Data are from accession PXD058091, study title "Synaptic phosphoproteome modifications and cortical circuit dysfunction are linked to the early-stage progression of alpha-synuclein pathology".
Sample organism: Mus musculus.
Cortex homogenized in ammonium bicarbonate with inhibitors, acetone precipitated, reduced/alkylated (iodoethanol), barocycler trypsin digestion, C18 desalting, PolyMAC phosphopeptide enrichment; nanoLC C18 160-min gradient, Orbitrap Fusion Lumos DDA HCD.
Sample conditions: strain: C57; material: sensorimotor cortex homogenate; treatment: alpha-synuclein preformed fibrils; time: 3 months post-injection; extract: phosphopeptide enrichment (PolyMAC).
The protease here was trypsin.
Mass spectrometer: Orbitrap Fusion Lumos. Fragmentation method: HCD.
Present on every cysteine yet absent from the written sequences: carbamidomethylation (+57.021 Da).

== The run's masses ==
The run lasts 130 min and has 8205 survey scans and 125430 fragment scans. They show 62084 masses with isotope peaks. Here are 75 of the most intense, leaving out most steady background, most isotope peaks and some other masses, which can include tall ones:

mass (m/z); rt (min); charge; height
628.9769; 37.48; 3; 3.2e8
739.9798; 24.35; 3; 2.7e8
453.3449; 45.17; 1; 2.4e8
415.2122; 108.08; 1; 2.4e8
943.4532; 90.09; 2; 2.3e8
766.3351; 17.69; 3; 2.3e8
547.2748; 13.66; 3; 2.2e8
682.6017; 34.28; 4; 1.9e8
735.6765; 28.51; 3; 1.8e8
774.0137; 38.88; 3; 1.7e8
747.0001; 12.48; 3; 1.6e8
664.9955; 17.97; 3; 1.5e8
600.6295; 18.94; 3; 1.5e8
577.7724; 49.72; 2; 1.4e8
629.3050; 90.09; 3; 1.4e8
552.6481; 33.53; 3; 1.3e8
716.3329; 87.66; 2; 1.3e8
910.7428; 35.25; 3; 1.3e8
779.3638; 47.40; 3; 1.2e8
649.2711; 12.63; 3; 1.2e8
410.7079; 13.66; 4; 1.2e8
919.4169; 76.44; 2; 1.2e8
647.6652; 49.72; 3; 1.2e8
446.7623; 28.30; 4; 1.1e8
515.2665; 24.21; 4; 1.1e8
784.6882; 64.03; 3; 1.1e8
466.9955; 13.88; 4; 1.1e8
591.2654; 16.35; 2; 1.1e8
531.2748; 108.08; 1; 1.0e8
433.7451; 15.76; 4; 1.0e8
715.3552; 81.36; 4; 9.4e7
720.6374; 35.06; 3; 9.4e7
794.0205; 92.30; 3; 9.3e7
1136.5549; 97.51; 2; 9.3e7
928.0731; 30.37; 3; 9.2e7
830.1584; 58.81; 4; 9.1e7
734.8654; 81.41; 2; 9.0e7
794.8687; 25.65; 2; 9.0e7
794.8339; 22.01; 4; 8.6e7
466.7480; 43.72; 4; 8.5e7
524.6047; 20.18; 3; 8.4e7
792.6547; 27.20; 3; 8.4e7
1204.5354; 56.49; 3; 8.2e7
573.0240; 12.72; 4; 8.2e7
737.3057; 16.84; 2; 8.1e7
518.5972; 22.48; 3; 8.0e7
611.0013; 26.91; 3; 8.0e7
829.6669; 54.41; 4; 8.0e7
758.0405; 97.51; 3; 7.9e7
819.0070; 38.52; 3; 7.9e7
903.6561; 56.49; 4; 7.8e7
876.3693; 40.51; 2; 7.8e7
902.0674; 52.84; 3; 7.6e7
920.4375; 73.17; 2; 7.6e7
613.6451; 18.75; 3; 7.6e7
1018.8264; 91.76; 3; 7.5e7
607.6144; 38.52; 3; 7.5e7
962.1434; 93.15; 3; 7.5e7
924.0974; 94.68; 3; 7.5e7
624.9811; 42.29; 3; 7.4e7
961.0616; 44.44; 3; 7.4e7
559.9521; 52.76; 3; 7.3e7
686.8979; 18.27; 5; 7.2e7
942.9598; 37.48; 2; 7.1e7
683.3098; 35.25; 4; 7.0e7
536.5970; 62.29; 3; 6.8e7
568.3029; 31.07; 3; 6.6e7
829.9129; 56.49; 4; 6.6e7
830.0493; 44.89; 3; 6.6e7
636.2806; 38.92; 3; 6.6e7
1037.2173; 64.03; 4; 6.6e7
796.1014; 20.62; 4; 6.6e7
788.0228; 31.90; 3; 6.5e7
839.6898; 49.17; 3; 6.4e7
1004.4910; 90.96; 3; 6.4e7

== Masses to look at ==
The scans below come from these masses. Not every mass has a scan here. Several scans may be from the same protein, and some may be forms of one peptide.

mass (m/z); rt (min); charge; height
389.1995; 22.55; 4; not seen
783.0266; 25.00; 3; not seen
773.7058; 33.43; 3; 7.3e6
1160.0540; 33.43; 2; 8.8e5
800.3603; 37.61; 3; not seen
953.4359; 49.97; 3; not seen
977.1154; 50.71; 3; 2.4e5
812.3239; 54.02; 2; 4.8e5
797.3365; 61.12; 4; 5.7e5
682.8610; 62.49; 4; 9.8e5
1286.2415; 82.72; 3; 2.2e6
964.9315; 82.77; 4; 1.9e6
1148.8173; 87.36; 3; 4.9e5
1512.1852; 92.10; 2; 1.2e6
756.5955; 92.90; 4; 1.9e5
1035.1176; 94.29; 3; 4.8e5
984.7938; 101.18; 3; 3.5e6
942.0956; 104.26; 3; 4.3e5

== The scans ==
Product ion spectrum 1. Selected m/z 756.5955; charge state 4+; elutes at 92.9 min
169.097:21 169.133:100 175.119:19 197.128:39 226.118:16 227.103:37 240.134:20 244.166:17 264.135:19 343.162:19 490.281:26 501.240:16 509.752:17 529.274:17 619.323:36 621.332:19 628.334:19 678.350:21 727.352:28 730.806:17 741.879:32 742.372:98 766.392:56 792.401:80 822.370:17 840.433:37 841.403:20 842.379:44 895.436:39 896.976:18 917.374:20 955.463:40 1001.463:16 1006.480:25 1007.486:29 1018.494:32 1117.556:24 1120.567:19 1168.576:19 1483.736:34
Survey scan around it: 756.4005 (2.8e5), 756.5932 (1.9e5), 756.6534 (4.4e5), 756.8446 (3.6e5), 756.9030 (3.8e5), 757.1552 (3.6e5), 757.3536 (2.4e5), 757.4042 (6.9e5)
Candidates, best first:
1. SPGTPAGEGSGS[Phospho]PPKWQIGEQEFEALMR [low, 45%]
2. SPGTPAGEGS[Phospho]GSPPKWQIGEQEFEALMR [very low, 10%]
The fragments leave the site open.
Fragment ions for the first candidate: 175.119: y1 +R; 490.281: y4 +ALM; 619.323: y5 +E; 766.392: y6 +F; 895.436: y7 +E; 343.162: b4; 226.118: int(PAG)

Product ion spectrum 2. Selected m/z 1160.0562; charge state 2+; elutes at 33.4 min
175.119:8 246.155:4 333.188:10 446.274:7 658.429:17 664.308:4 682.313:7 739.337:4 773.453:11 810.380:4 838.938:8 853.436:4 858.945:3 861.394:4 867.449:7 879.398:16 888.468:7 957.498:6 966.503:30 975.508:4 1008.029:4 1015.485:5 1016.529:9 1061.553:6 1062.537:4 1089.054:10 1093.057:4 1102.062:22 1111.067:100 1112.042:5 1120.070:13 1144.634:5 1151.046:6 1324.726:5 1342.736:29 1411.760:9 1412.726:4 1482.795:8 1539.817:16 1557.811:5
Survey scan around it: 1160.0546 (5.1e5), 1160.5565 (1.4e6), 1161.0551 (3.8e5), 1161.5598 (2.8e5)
Candidates, best first:
1. TSTPTGHGAS[Phospho]PTKQDDLVISAR [high, 99%]
Fragment ions: 175.119: y1 +R; 246.155: y2 +A; 333.188: y3 +S; 446.274: y4 +I; 658.429: y6 +LV; 773.453: y7 +D; 888.468: y8 +D; 1016.529: y9 +Q; 1144.634: y10 +K; 1342.736: y12 +PT; 1015.485: y19^2; 682.313: b7; 739.337: b8 +G; 810.380: b9 +A; 1324.726: y12-18; 1411.760: y13-98; 1482.795: y14-98; 1539.817: y15-98; 838.938: y16-98^2; 867.449: y17-98^2; 966.503: y19-98^2; 664.308: b7-18; 879.398: b10-98; 1111.067: prec-98^2; 1151.046: prec-18^2

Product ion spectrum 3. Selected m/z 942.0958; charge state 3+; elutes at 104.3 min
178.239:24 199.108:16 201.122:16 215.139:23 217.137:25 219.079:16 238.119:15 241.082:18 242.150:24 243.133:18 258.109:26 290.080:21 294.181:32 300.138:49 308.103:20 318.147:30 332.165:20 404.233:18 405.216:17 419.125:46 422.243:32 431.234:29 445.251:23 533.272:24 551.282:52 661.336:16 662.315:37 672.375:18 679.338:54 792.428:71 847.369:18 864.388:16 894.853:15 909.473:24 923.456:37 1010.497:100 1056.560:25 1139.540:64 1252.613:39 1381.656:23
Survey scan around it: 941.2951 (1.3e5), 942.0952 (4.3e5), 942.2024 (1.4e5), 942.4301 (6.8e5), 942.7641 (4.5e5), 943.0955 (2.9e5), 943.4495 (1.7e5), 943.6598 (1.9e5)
Candidates, best first:
1. VSMILQS[Phospho]PAFCEELESMIQEQFK [high, 99%]
Fragment ions: 294.181: y2 +FK; 422.243: y3 +Q; 551.282: y4 +E; 679.338: y5 +Q; 792.428: y6 +I; 923.456: y7 +M; 1010.497: y8 +S; 1139.540: y9 +E; 1252.613: y10 +L; 1381.656: y11 +E; 318.147: b3 +VSM; 431.234: b4 +I; 672.375: b6 +LQ; 405.216: y3-17; 533.272: y4-18; 661.336: y5-18; 662.315: y5-17; 300.138: b3-18; 909.473: b9-98; 1056.560: b10-98; 215.139: int(EL-28); 219.079: int(SM); 242.150: int(LQ); 243.133: int(EL); 258.109: int(QE); 290.080: int(CE); 308.103: int(FC); 332.165: int(SMI); 419.125: int(CEE); 445.251: int(SMIL)

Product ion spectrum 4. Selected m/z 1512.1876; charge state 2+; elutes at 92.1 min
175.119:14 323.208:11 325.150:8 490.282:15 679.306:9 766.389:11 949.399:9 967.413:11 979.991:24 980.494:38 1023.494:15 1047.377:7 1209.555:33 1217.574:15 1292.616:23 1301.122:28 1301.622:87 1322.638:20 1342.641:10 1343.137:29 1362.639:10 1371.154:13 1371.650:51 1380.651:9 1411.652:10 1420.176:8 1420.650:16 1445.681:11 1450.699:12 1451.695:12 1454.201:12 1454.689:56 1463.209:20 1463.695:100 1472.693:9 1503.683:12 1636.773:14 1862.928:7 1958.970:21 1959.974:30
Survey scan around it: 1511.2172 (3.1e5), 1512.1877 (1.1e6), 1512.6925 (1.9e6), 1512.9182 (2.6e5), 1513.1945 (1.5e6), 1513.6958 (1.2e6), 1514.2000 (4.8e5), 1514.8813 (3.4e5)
Candidates, best first:
1. SPGT[Phospho]PAGEGSGSPPKWQIGEQEFEALMR [medium, 65%]
2. S[Phospho]PGTPAGEGSGSPPKWQIGEQEFEALMR [very low, 15%]
3. SPGTPAGEGSGS[Phospho]PPKWQIGEQEFEALMR [very low, 5%]
The fragments leave the site open.
Fragment ions for the first candidate: 175.119: y1 +R; 490.282: y4 +ALM; 766.389: y6 +FE; 1023.494: y8 +QE; 1209.555: y10 +GE; 1322.638: y11 +I; 1450.699: y12 +Q; 1636.773: y13 +W; 1958.970: y16 +PPK; 979.991: y16^2; 1301.122: y24^2; 1292.616: y24-17^2; 1342.641: y25-98^2; 1371.154: y26-98^2; 325.150: b4-98; 679.306: b8-98; 967.413: b12-98; 1047.377: b12-18; 323.208: int(PPK); 980.494: y16^2 M+1; 1343.137: y25-98^2 M+1; 1451.695: y12 M+1; 1959.974: y16 M+1

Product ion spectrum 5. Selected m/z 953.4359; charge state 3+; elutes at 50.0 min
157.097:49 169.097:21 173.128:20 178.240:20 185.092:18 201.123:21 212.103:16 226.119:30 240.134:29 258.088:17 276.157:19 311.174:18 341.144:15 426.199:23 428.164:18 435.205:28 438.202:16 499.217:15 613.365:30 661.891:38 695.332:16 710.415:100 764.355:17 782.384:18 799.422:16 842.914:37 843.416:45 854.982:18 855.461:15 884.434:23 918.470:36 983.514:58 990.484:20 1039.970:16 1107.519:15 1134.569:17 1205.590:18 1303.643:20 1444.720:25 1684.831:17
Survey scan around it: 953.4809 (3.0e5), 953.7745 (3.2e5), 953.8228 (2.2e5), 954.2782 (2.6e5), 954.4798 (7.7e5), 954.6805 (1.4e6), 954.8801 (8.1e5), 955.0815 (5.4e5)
Candidates, best first:
1. SPPDQSAVPNT[Phospho]PPSTPVKLEEGDGCAK [low, 40%]
2. S[Phospho]PPDQSAVPNTPPSTPVKLEEGDGCAK [very low, 10%]
3. SPPDQS[Phospho]AVPNTPPSTPVKLEEGDGCAK [very low, 5%]
The fragments leave the site open.
Fragment ions for the first candidate: 435.205: y4; 1205.590: y11; 1684.831: y16; 842.914: y16^2; 185.092: b2 +SP; 201.123: y2-17; 884.434: y17-98^2; 764.355: b8-18; 157.097: a2; 311.174: int(VPN); 438.202: int(PPDQ); 499.217: int(PDQSA); 843.416: y16^2 M+1

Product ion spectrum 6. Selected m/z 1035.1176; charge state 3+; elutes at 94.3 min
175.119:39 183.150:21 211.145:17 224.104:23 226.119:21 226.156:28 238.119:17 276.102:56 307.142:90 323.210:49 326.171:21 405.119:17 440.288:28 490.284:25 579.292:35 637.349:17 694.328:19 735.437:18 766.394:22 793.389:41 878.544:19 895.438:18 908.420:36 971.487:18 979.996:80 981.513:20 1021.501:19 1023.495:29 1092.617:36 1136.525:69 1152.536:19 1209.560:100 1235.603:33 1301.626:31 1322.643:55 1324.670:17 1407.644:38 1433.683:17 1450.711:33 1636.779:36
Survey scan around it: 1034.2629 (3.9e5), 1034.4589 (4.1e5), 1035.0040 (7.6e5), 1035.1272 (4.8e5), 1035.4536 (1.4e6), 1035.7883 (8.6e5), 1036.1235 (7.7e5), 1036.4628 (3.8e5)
Candidates, best first:
1. S[Phospho]PGTPAGEGSGS[Phospho]PPKWQIGEQEFEALMR [low, 40%]
2. S[Phospho]PGT[Phospho]PAGEGSGSPPKWQIGEQEFEALMR [very low, 30%]
3. S[Phospho]PGTPAGEGS[Phospho]GSPPKWQIGEQEFEALMR [very low, 10%]
The fragments leave the site open.
Fragment ions for the first candidate: 175.119: y1 +R; 490.284: y4 +ALM; 766.394: y6 +FE; 895.438: y7 +E; 1023.495: y8 +Q; 1152.536: y9 +E; 1209.560: y10 +G; 1322.643: y11 +I; 1450.711: y12 +Q; 1636.779: y13 +W; 979.996: y16^2 +PPK; 1433.683: y12-17; 971.487: y16-17^2; 224.104: b3-98; 405.119: b4-18; 226.119: int(PAG); 226.156: int(PK); 323.210: int(PPK); 637.349: int(PPKWQ)

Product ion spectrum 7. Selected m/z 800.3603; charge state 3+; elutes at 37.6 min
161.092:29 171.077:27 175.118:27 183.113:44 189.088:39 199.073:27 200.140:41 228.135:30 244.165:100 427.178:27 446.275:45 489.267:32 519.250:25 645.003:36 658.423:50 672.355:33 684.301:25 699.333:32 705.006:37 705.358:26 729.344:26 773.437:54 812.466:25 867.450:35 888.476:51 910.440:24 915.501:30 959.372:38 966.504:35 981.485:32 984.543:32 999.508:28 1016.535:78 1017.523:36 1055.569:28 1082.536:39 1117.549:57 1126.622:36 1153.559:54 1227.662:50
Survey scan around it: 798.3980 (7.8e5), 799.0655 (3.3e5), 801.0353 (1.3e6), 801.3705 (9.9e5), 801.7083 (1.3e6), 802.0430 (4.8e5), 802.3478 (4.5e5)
Against scan 2, this peptide measures about 79.96 Da heavier. Recurring here: scan 2's y1, y4, y6, y8 and y9.
Candidates, best first:
1. TST[Phospho]PTGHGAS[Phospho]PTKQDDLVISAR [medium, 70%]
2. TS[Phospho]TPTGHGAS[Phospho]PTKQDDLVISAR [very low, 10%]
The fragments leave the site open.
Fragment ions for the first candidate: 175.118: y1 +R; 446.275: y4 +ISA; 658.423: y6 +LV; 888.476: y8 +DD; 1016.535: y9 +Q; 189.088: b2 +TS; 999.508: y9-17; 1126.622: y10-18; 1227.662: y11-18; 867.450: y17-98^2; 966.504: y19-98^2; 171.077: b2-18; 161.092: a2

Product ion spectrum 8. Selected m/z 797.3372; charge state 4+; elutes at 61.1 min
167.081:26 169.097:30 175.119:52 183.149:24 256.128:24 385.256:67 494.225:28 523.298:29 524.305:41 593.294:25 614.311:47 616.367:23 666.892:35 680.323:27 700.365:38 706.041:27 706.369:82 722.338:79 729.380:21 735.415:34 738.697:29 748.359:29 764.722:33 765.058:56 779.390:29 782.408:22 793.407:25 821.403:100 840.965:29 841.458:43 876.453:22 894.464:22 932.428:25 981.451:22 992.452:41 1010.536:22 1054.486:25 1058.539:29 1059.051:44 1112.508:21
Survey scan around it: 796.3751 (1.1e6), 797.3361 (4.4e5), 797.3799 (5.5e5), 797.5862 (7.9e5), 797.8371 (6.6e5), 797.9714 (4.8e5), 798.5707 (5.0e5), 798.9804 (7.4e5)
Candidates, best first:
1. KYSDVEVPASVTGHSFASDGDS[Phospho]GTCS[Phospho]PLR [low, 50%]
2. KYSDVEVPASVTGHSFAS[Phospho]DGDSGTCS[Phospho]PLR [very low, 25%]
3. KYSDVEVPAS[Phospho]VTGHSFASDGDSGTCS[Phospho]PLR [very low, 5%]
The fragments leave the site open.
Fragment ions for the first candidate: 175.119: y1 +R; 385.256: y3 +PL; 494.225: b4; 593.294: b5 +V; 722.338: b6 +E; 821.403: b7 +V; 779.390: b15^2; 614.311: y5-98; 793.407: a7; 256.128: int(PAS)

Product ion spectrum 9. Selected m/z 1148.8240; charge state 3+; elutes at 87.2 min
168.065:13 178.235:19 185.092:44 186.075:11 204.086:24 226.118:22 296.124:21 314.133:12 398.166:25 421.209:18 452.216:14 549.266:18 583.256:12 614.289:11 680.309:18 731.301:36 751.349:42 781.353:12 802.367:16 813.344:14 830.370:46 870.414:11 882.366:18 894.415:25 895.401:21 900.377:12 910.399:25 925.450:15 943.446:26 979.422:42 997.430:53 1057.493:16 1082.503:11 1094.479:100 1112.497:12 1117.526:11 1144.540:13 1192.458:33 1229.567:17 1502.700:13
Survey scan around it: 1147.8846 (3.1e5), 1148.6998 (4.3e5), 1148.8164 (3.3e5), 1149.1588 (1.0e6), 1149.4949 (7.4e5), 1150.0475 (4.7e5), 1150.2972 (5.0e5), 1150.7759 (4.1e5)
Candidates, best first:
1. PAGGDFGEVLNSTANATSTMTTEPPPEQMTES[Phospho]P [fairly high, 85%]
Fragment ions: 1192.458: y10; 226.118: b3 +PAG; 398.166: b5 +GD; 731.301: b8 +FGE; 830.370: b9 +V; 943.446: b10 +L; 1057.493: b11 +N; 1144.540: b12 +S; 185.092: y2-98; 314.133: y3-98; 900.377: y8-98; 997.430: y9-98; 1094.479: y10-98; 925.450: b10-18; 802.367: a9; 421.209: int(EPPP); 452.216: int(PPEQ); 549.266: int(PPPEQ); 583.256: int(PPEQM); 680.309: int(PPPEQM)

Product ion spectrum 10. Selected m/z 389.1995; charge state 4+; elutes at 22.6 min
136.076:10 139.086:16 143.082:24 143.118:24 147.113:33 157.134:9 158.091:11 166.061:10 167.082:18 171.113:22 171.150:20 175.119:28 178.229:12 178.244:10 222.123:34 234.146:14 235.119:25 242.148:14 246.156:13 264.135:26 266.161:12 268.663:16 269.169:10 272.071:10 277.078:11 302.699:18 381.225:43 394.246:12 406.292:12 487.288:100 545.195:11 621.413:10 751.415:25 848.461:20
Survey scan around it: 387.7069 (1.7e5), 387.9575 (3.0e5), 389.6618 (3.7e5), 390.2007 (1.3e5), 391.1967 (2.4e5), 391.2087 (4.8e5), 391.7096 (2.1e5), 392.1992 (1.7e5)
Candidates, best first:
1. AAVVTS[Phospho]PPPTTAPHK [medium, 75%]
2. AAVVT[Phospho]SPPPTTAPHK [very low, 10%]
The fragments leave the site open.
Fragment ions for the first candidate: 147.113: y1 +K; 381.225: y3 +PH; 751.415: y7; 848.461: y8 +P; 143.082: b2 +AA; 242.148: b3 +V; 266.161: y2-18

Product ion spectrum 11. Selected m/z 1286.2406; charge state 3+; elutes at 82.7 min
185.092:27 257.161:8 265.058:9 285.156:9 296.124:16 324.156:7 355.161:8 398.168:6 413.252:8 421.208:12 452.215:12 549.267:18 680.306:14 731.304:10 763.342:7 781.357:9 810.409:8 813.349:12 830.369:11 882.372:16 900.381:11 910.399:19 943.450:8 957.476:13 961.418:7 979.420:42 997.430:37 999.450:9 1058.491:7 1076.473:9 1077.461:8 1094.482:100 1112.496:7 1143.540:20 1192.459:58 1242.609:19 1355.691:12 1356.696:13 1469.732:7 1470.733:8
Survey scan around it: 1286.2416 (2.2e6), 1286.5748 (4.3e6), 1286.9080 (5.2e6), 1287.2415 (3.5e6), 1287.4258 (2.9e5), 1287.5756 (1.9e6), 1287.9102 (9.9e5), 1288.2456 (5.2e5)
Relative to scan 9, the neutral mass is about 412.25 Da heavier. Shared peaks include that scan's y10. Moved by the same mass: that scan's b5 to 810.409 (b10 here), b8 to 1143.540 (b13 here), b9 to 1242.609 (b14 here), b10 to 1355.691 (b15 here), b11 to 1469.732 (b16 here).
Candidates, best first:
1. VGGAKPAGGDFGEVLNSTANATSTMTTEPPPEQMTES[Phospho]P [fairly high, 85%]
Fragment ions: 1192.459: y10; 285.156: b4; 413.252: b5 +K; 810.409: b10; 957.476: b11 +F; 1143.540: b13 +GE; 1242.609: b14 +V; 1355.691: b15 +L; 1469.732: b16 +N; 185.092: y2-98; 265.058: y2-18; 900.381: y8-98; 997.430: y9-98; 1094.482: y10-98; 257.161: a4; 324.156: int(EPP); 355.161: int(PEQ); 398.168: int(PAGGD); 421.208: int(EPPP); 452.215: int(PPEQ); 549.267: int(PPPEQ); 680.306: int(PPPEQM); 1356.696: b15 M+1; 1470.733: b16 M+1

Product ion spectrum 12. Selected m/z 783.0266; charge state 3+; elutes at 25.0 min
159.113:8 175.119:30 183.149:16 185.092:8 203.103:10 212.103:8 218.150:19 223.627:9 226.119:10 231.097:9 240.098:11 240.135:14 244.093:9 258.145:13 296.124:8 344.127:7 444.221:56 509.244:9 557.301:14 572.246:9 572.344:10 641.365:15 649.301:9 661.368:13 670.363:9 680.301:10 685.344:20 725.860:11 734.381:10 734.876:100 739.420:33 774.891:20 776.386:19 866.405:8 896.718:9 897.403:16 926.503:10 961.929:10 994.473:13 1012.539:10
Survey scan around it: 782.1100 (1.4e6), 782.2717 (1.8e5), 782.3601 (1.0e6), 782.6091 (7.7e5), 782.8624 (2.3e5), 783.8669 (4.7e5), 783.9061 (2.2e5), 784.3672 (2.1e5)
Candidates, best first: unidentified

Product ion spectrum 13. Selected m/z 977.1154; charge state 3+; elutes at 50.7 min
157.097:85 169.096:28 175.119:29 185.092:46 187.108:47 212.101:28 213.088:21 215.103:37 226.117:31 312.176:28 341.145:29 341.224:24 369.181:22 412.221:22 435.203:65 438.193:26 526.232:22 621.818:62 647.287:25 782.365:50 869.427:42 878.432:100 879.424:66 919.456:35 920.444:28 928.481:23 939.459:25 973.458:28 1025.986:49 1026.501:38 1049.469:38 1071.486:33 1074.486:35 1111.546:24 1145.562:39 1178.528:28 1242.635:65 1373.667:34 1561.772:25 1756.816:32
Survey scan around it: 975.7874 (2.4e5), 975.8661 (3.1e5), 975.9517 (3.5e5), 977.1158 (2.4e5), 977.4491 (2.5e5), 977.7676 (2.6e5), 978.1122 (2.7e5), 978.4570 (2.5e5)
Candidates, best first:
1. SPPDQSAVPNT[Phospho]PPSTPVKLEEAGDGCAK [low, 55%]
2. SPPDQSAVPNTPPST[Phospho]PVKLEEAGDGCAK [very low, 25%]
3. SPPDQSAVPNTPPS[Phospho]TPVKLEEAGDGCAK [very low, 10%]
The fragments leave the site open.
Fragment ions for the first candidate: 435.203: y4; 1049.469: y10; 1373.667: y13 +PVK; 1561.772: y15 +ST; 878.432: y17^2 +PP; 1074.486: y20^2 +PNT[Phospho]; 185.092: b2 +SP; 782.365: b8; 879.424: b9 +P; 869.427: y17-18^2; 157.097: a2; 341.145: int(PDQ)

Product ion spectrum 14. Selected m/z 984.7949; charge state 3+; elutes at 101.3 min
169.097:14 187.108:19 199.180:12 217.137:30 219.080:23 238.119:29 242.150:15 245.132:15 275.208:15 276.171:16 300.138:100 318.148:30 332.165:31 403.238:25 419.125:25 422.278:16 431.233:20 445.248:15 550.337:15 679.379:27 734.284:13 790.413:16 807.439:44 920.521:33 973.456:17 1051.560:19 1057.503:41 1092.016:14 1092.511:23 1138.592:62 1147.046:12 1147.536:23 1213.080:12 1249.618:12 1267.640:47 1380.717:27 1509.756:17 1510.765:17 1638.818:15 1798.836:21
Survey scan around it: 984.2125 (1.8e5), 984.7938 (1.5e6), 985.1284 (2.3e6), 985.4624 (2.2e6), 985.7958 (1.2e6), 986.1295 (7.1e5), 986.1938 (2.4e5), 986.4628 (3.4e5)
Relative to scan 3, this peptide measures about 128.10 Da heavier. The peaks in common include scan 3's b3 and b4. Shifted by that mass: that scan's y2 to 422.278 (y3 here), y3 to 550.337 (y4 here), y4 to 679.379 (y5 here), y5 to 807.439 (y6 here), y6 to 920.521 (y7 here).
Candidates, best first:
1. VSMILQS[Phospho]PAFCEELESMIQEQFKK [high, 99%]
Fragment ions: 275.208: y2 +KK; 422.278: y3 +F; 550.337: y4 +Q; 679.379: y5 +E; 807.439: y6 +Q; 920.521: y7 +I; 1051.560: y8 +M; 1138.592: y9 +S; 1267.640: y10 +E; 1380.717: y11 +L; 1509.756: y12 +E; 1638.818: y13 +E; 1798.836: y14 +C; 973.456: y15^2 +F; 1057.503: y17^2 +PA; 187.108: b2 +VS; 318.148: b3 +M; 431.233: b4 +I; 790.413: y6-17; 1249.618: y10-18; 1092.016: y18-98^2; 169.097: b2-18; 300.138: b3-18; 403.238: a4; 217.137: int(MI-28); 219.080: int(SM); 242.150: int(LQ); 245.132: int(MI); 276.171: int(FK); 332.165: int(SMI); 419.125: int(CEE); 445.248: int(SMIL); 734.284: int(PAFCEE); 1092.511: y18-98^2 M+1; 1510.765: y12 M+1

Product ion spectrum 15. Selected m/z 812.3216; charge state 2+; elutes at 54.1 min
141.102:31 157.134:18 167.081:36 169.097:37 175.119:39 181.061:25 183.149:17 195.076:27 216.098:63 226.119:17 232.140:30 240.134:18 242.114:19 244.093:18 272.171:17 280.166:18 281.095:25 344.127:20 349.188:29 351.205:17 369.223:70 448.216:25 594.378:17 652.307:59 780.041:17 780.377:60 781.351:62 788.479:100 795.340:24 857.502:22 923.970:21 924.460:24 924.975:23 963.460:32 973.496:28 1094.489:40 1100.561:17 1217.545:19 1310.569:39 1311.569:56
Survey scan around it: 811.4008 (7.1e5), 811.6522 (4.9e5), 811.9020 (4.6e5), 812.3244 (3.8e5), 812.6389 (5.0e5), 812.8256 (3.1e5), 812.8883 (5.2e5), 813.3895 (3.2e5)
Candidates, best first:
1. SQSEMS[Phospho]LEGFSEGR [high, 99%]
Fragment ions: 175.119: y1 +R; 232.140: y2 +G; 448.216: y4 +SE; 652.307: y6 +GF; 781.351: y7 +E; 216.098: b2 +SQ; 963.460: y9-98; 1094.489: y10-98; 1310.569: y12-98; 1311.569: y12-98 M+1

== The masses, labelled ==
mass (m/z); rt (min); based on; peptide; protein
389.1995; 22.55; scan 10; AAVVTS[Phospho]PPPTTAPHK (site uncertain); Add1
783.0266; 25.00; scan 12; not assigned; -
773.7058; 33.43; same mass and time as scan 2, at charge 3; TSTPTGHGAS[Phospho]PTKQDDLVISAR; Dagla
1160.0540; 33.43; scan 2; TSTPTGHGAS[Phospho]PTKQDDLVISAR; Dagla
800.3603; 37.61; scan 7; TST[Phospho]PTGHGAS[Phospho]PTKQDDLVISAR (uncertain); Dagla, if the peptide is right
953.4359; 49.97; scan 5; SPPDQSAVPNT[Phospho]PPSTPVKLEEGDGCAK (only a guess); a variant or close relative of Add1, if the peptide is right
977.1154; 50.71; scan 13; SPPDQSAVPNT[Phospho]PPSTPVKLEEAGDGCAK (site uncertain); a variant or close relative of Add1
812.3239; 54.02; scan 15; SQSEMS[Phospho]LEGFSEGR; Dagla
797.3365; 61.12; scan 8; KYSDVEVPASVTGHSFASDGDS[Phospho]GTCS[Phospho]PLR (only a guess); Add1, if the peptide is right
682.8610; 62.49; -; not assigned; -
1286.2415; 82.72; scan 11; VGGAKPAGGDFGEVLNSTANATSTMTTEPPPEQMTES[Phospho]P; Tpd52
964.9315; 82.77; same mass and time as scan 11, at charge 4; VGGAKPAGGDFGEVLNSTANATSTMTTEPPPEQMTES[Phospho]P; Tpd52
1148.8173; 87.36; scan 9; PAGGDFGEVLNSTANATSTMTTEPPPEQMTES[Phospho]P; Tpd52
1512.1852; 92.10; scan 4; SPGT[Phospho]PAGEGSGSPPKWQIGEQEFEALMR (site uncertain); Add1
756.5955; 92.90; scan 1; SPGTPAGEGSGS[Phospho]PPKWQIGEQEFEALMR (only a guess); Add1, if the peptide is right
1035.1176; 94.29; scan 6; S[Phospho]PGTPAGEGSGS[Phospho]PPKWQIGEQEFEALMR (site uncertain); Add1
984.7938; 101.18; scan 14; VSMILQS[Phospho]PAFCEELESMIQEQFKK; Add1
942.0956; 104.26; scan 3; VSMILQS[Phospho]PAFCEELESMIQEQFK; Add1

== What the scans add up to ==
- Scans 2 and 15: 2 peptides of Diacylglycerol lipase-alpha (Dagla, Q6WQJ1). These scans cover residues 728-741 and 1023-1044 of its 1044 residues. Scan 7 may belong here too.
- Scans 3, 4, 6, 10, 13 and 14: 5 peptides of Alpha-adducin (Add1, Q9QYC0) or of its close relatives. Scans 1, 5 and 8 may belong here too.
- Scans 9 and 11: 2 peptides of Tumor protein D52 (Tpd52, Q62393). These scans cover residues 187-224 of its 224 residues.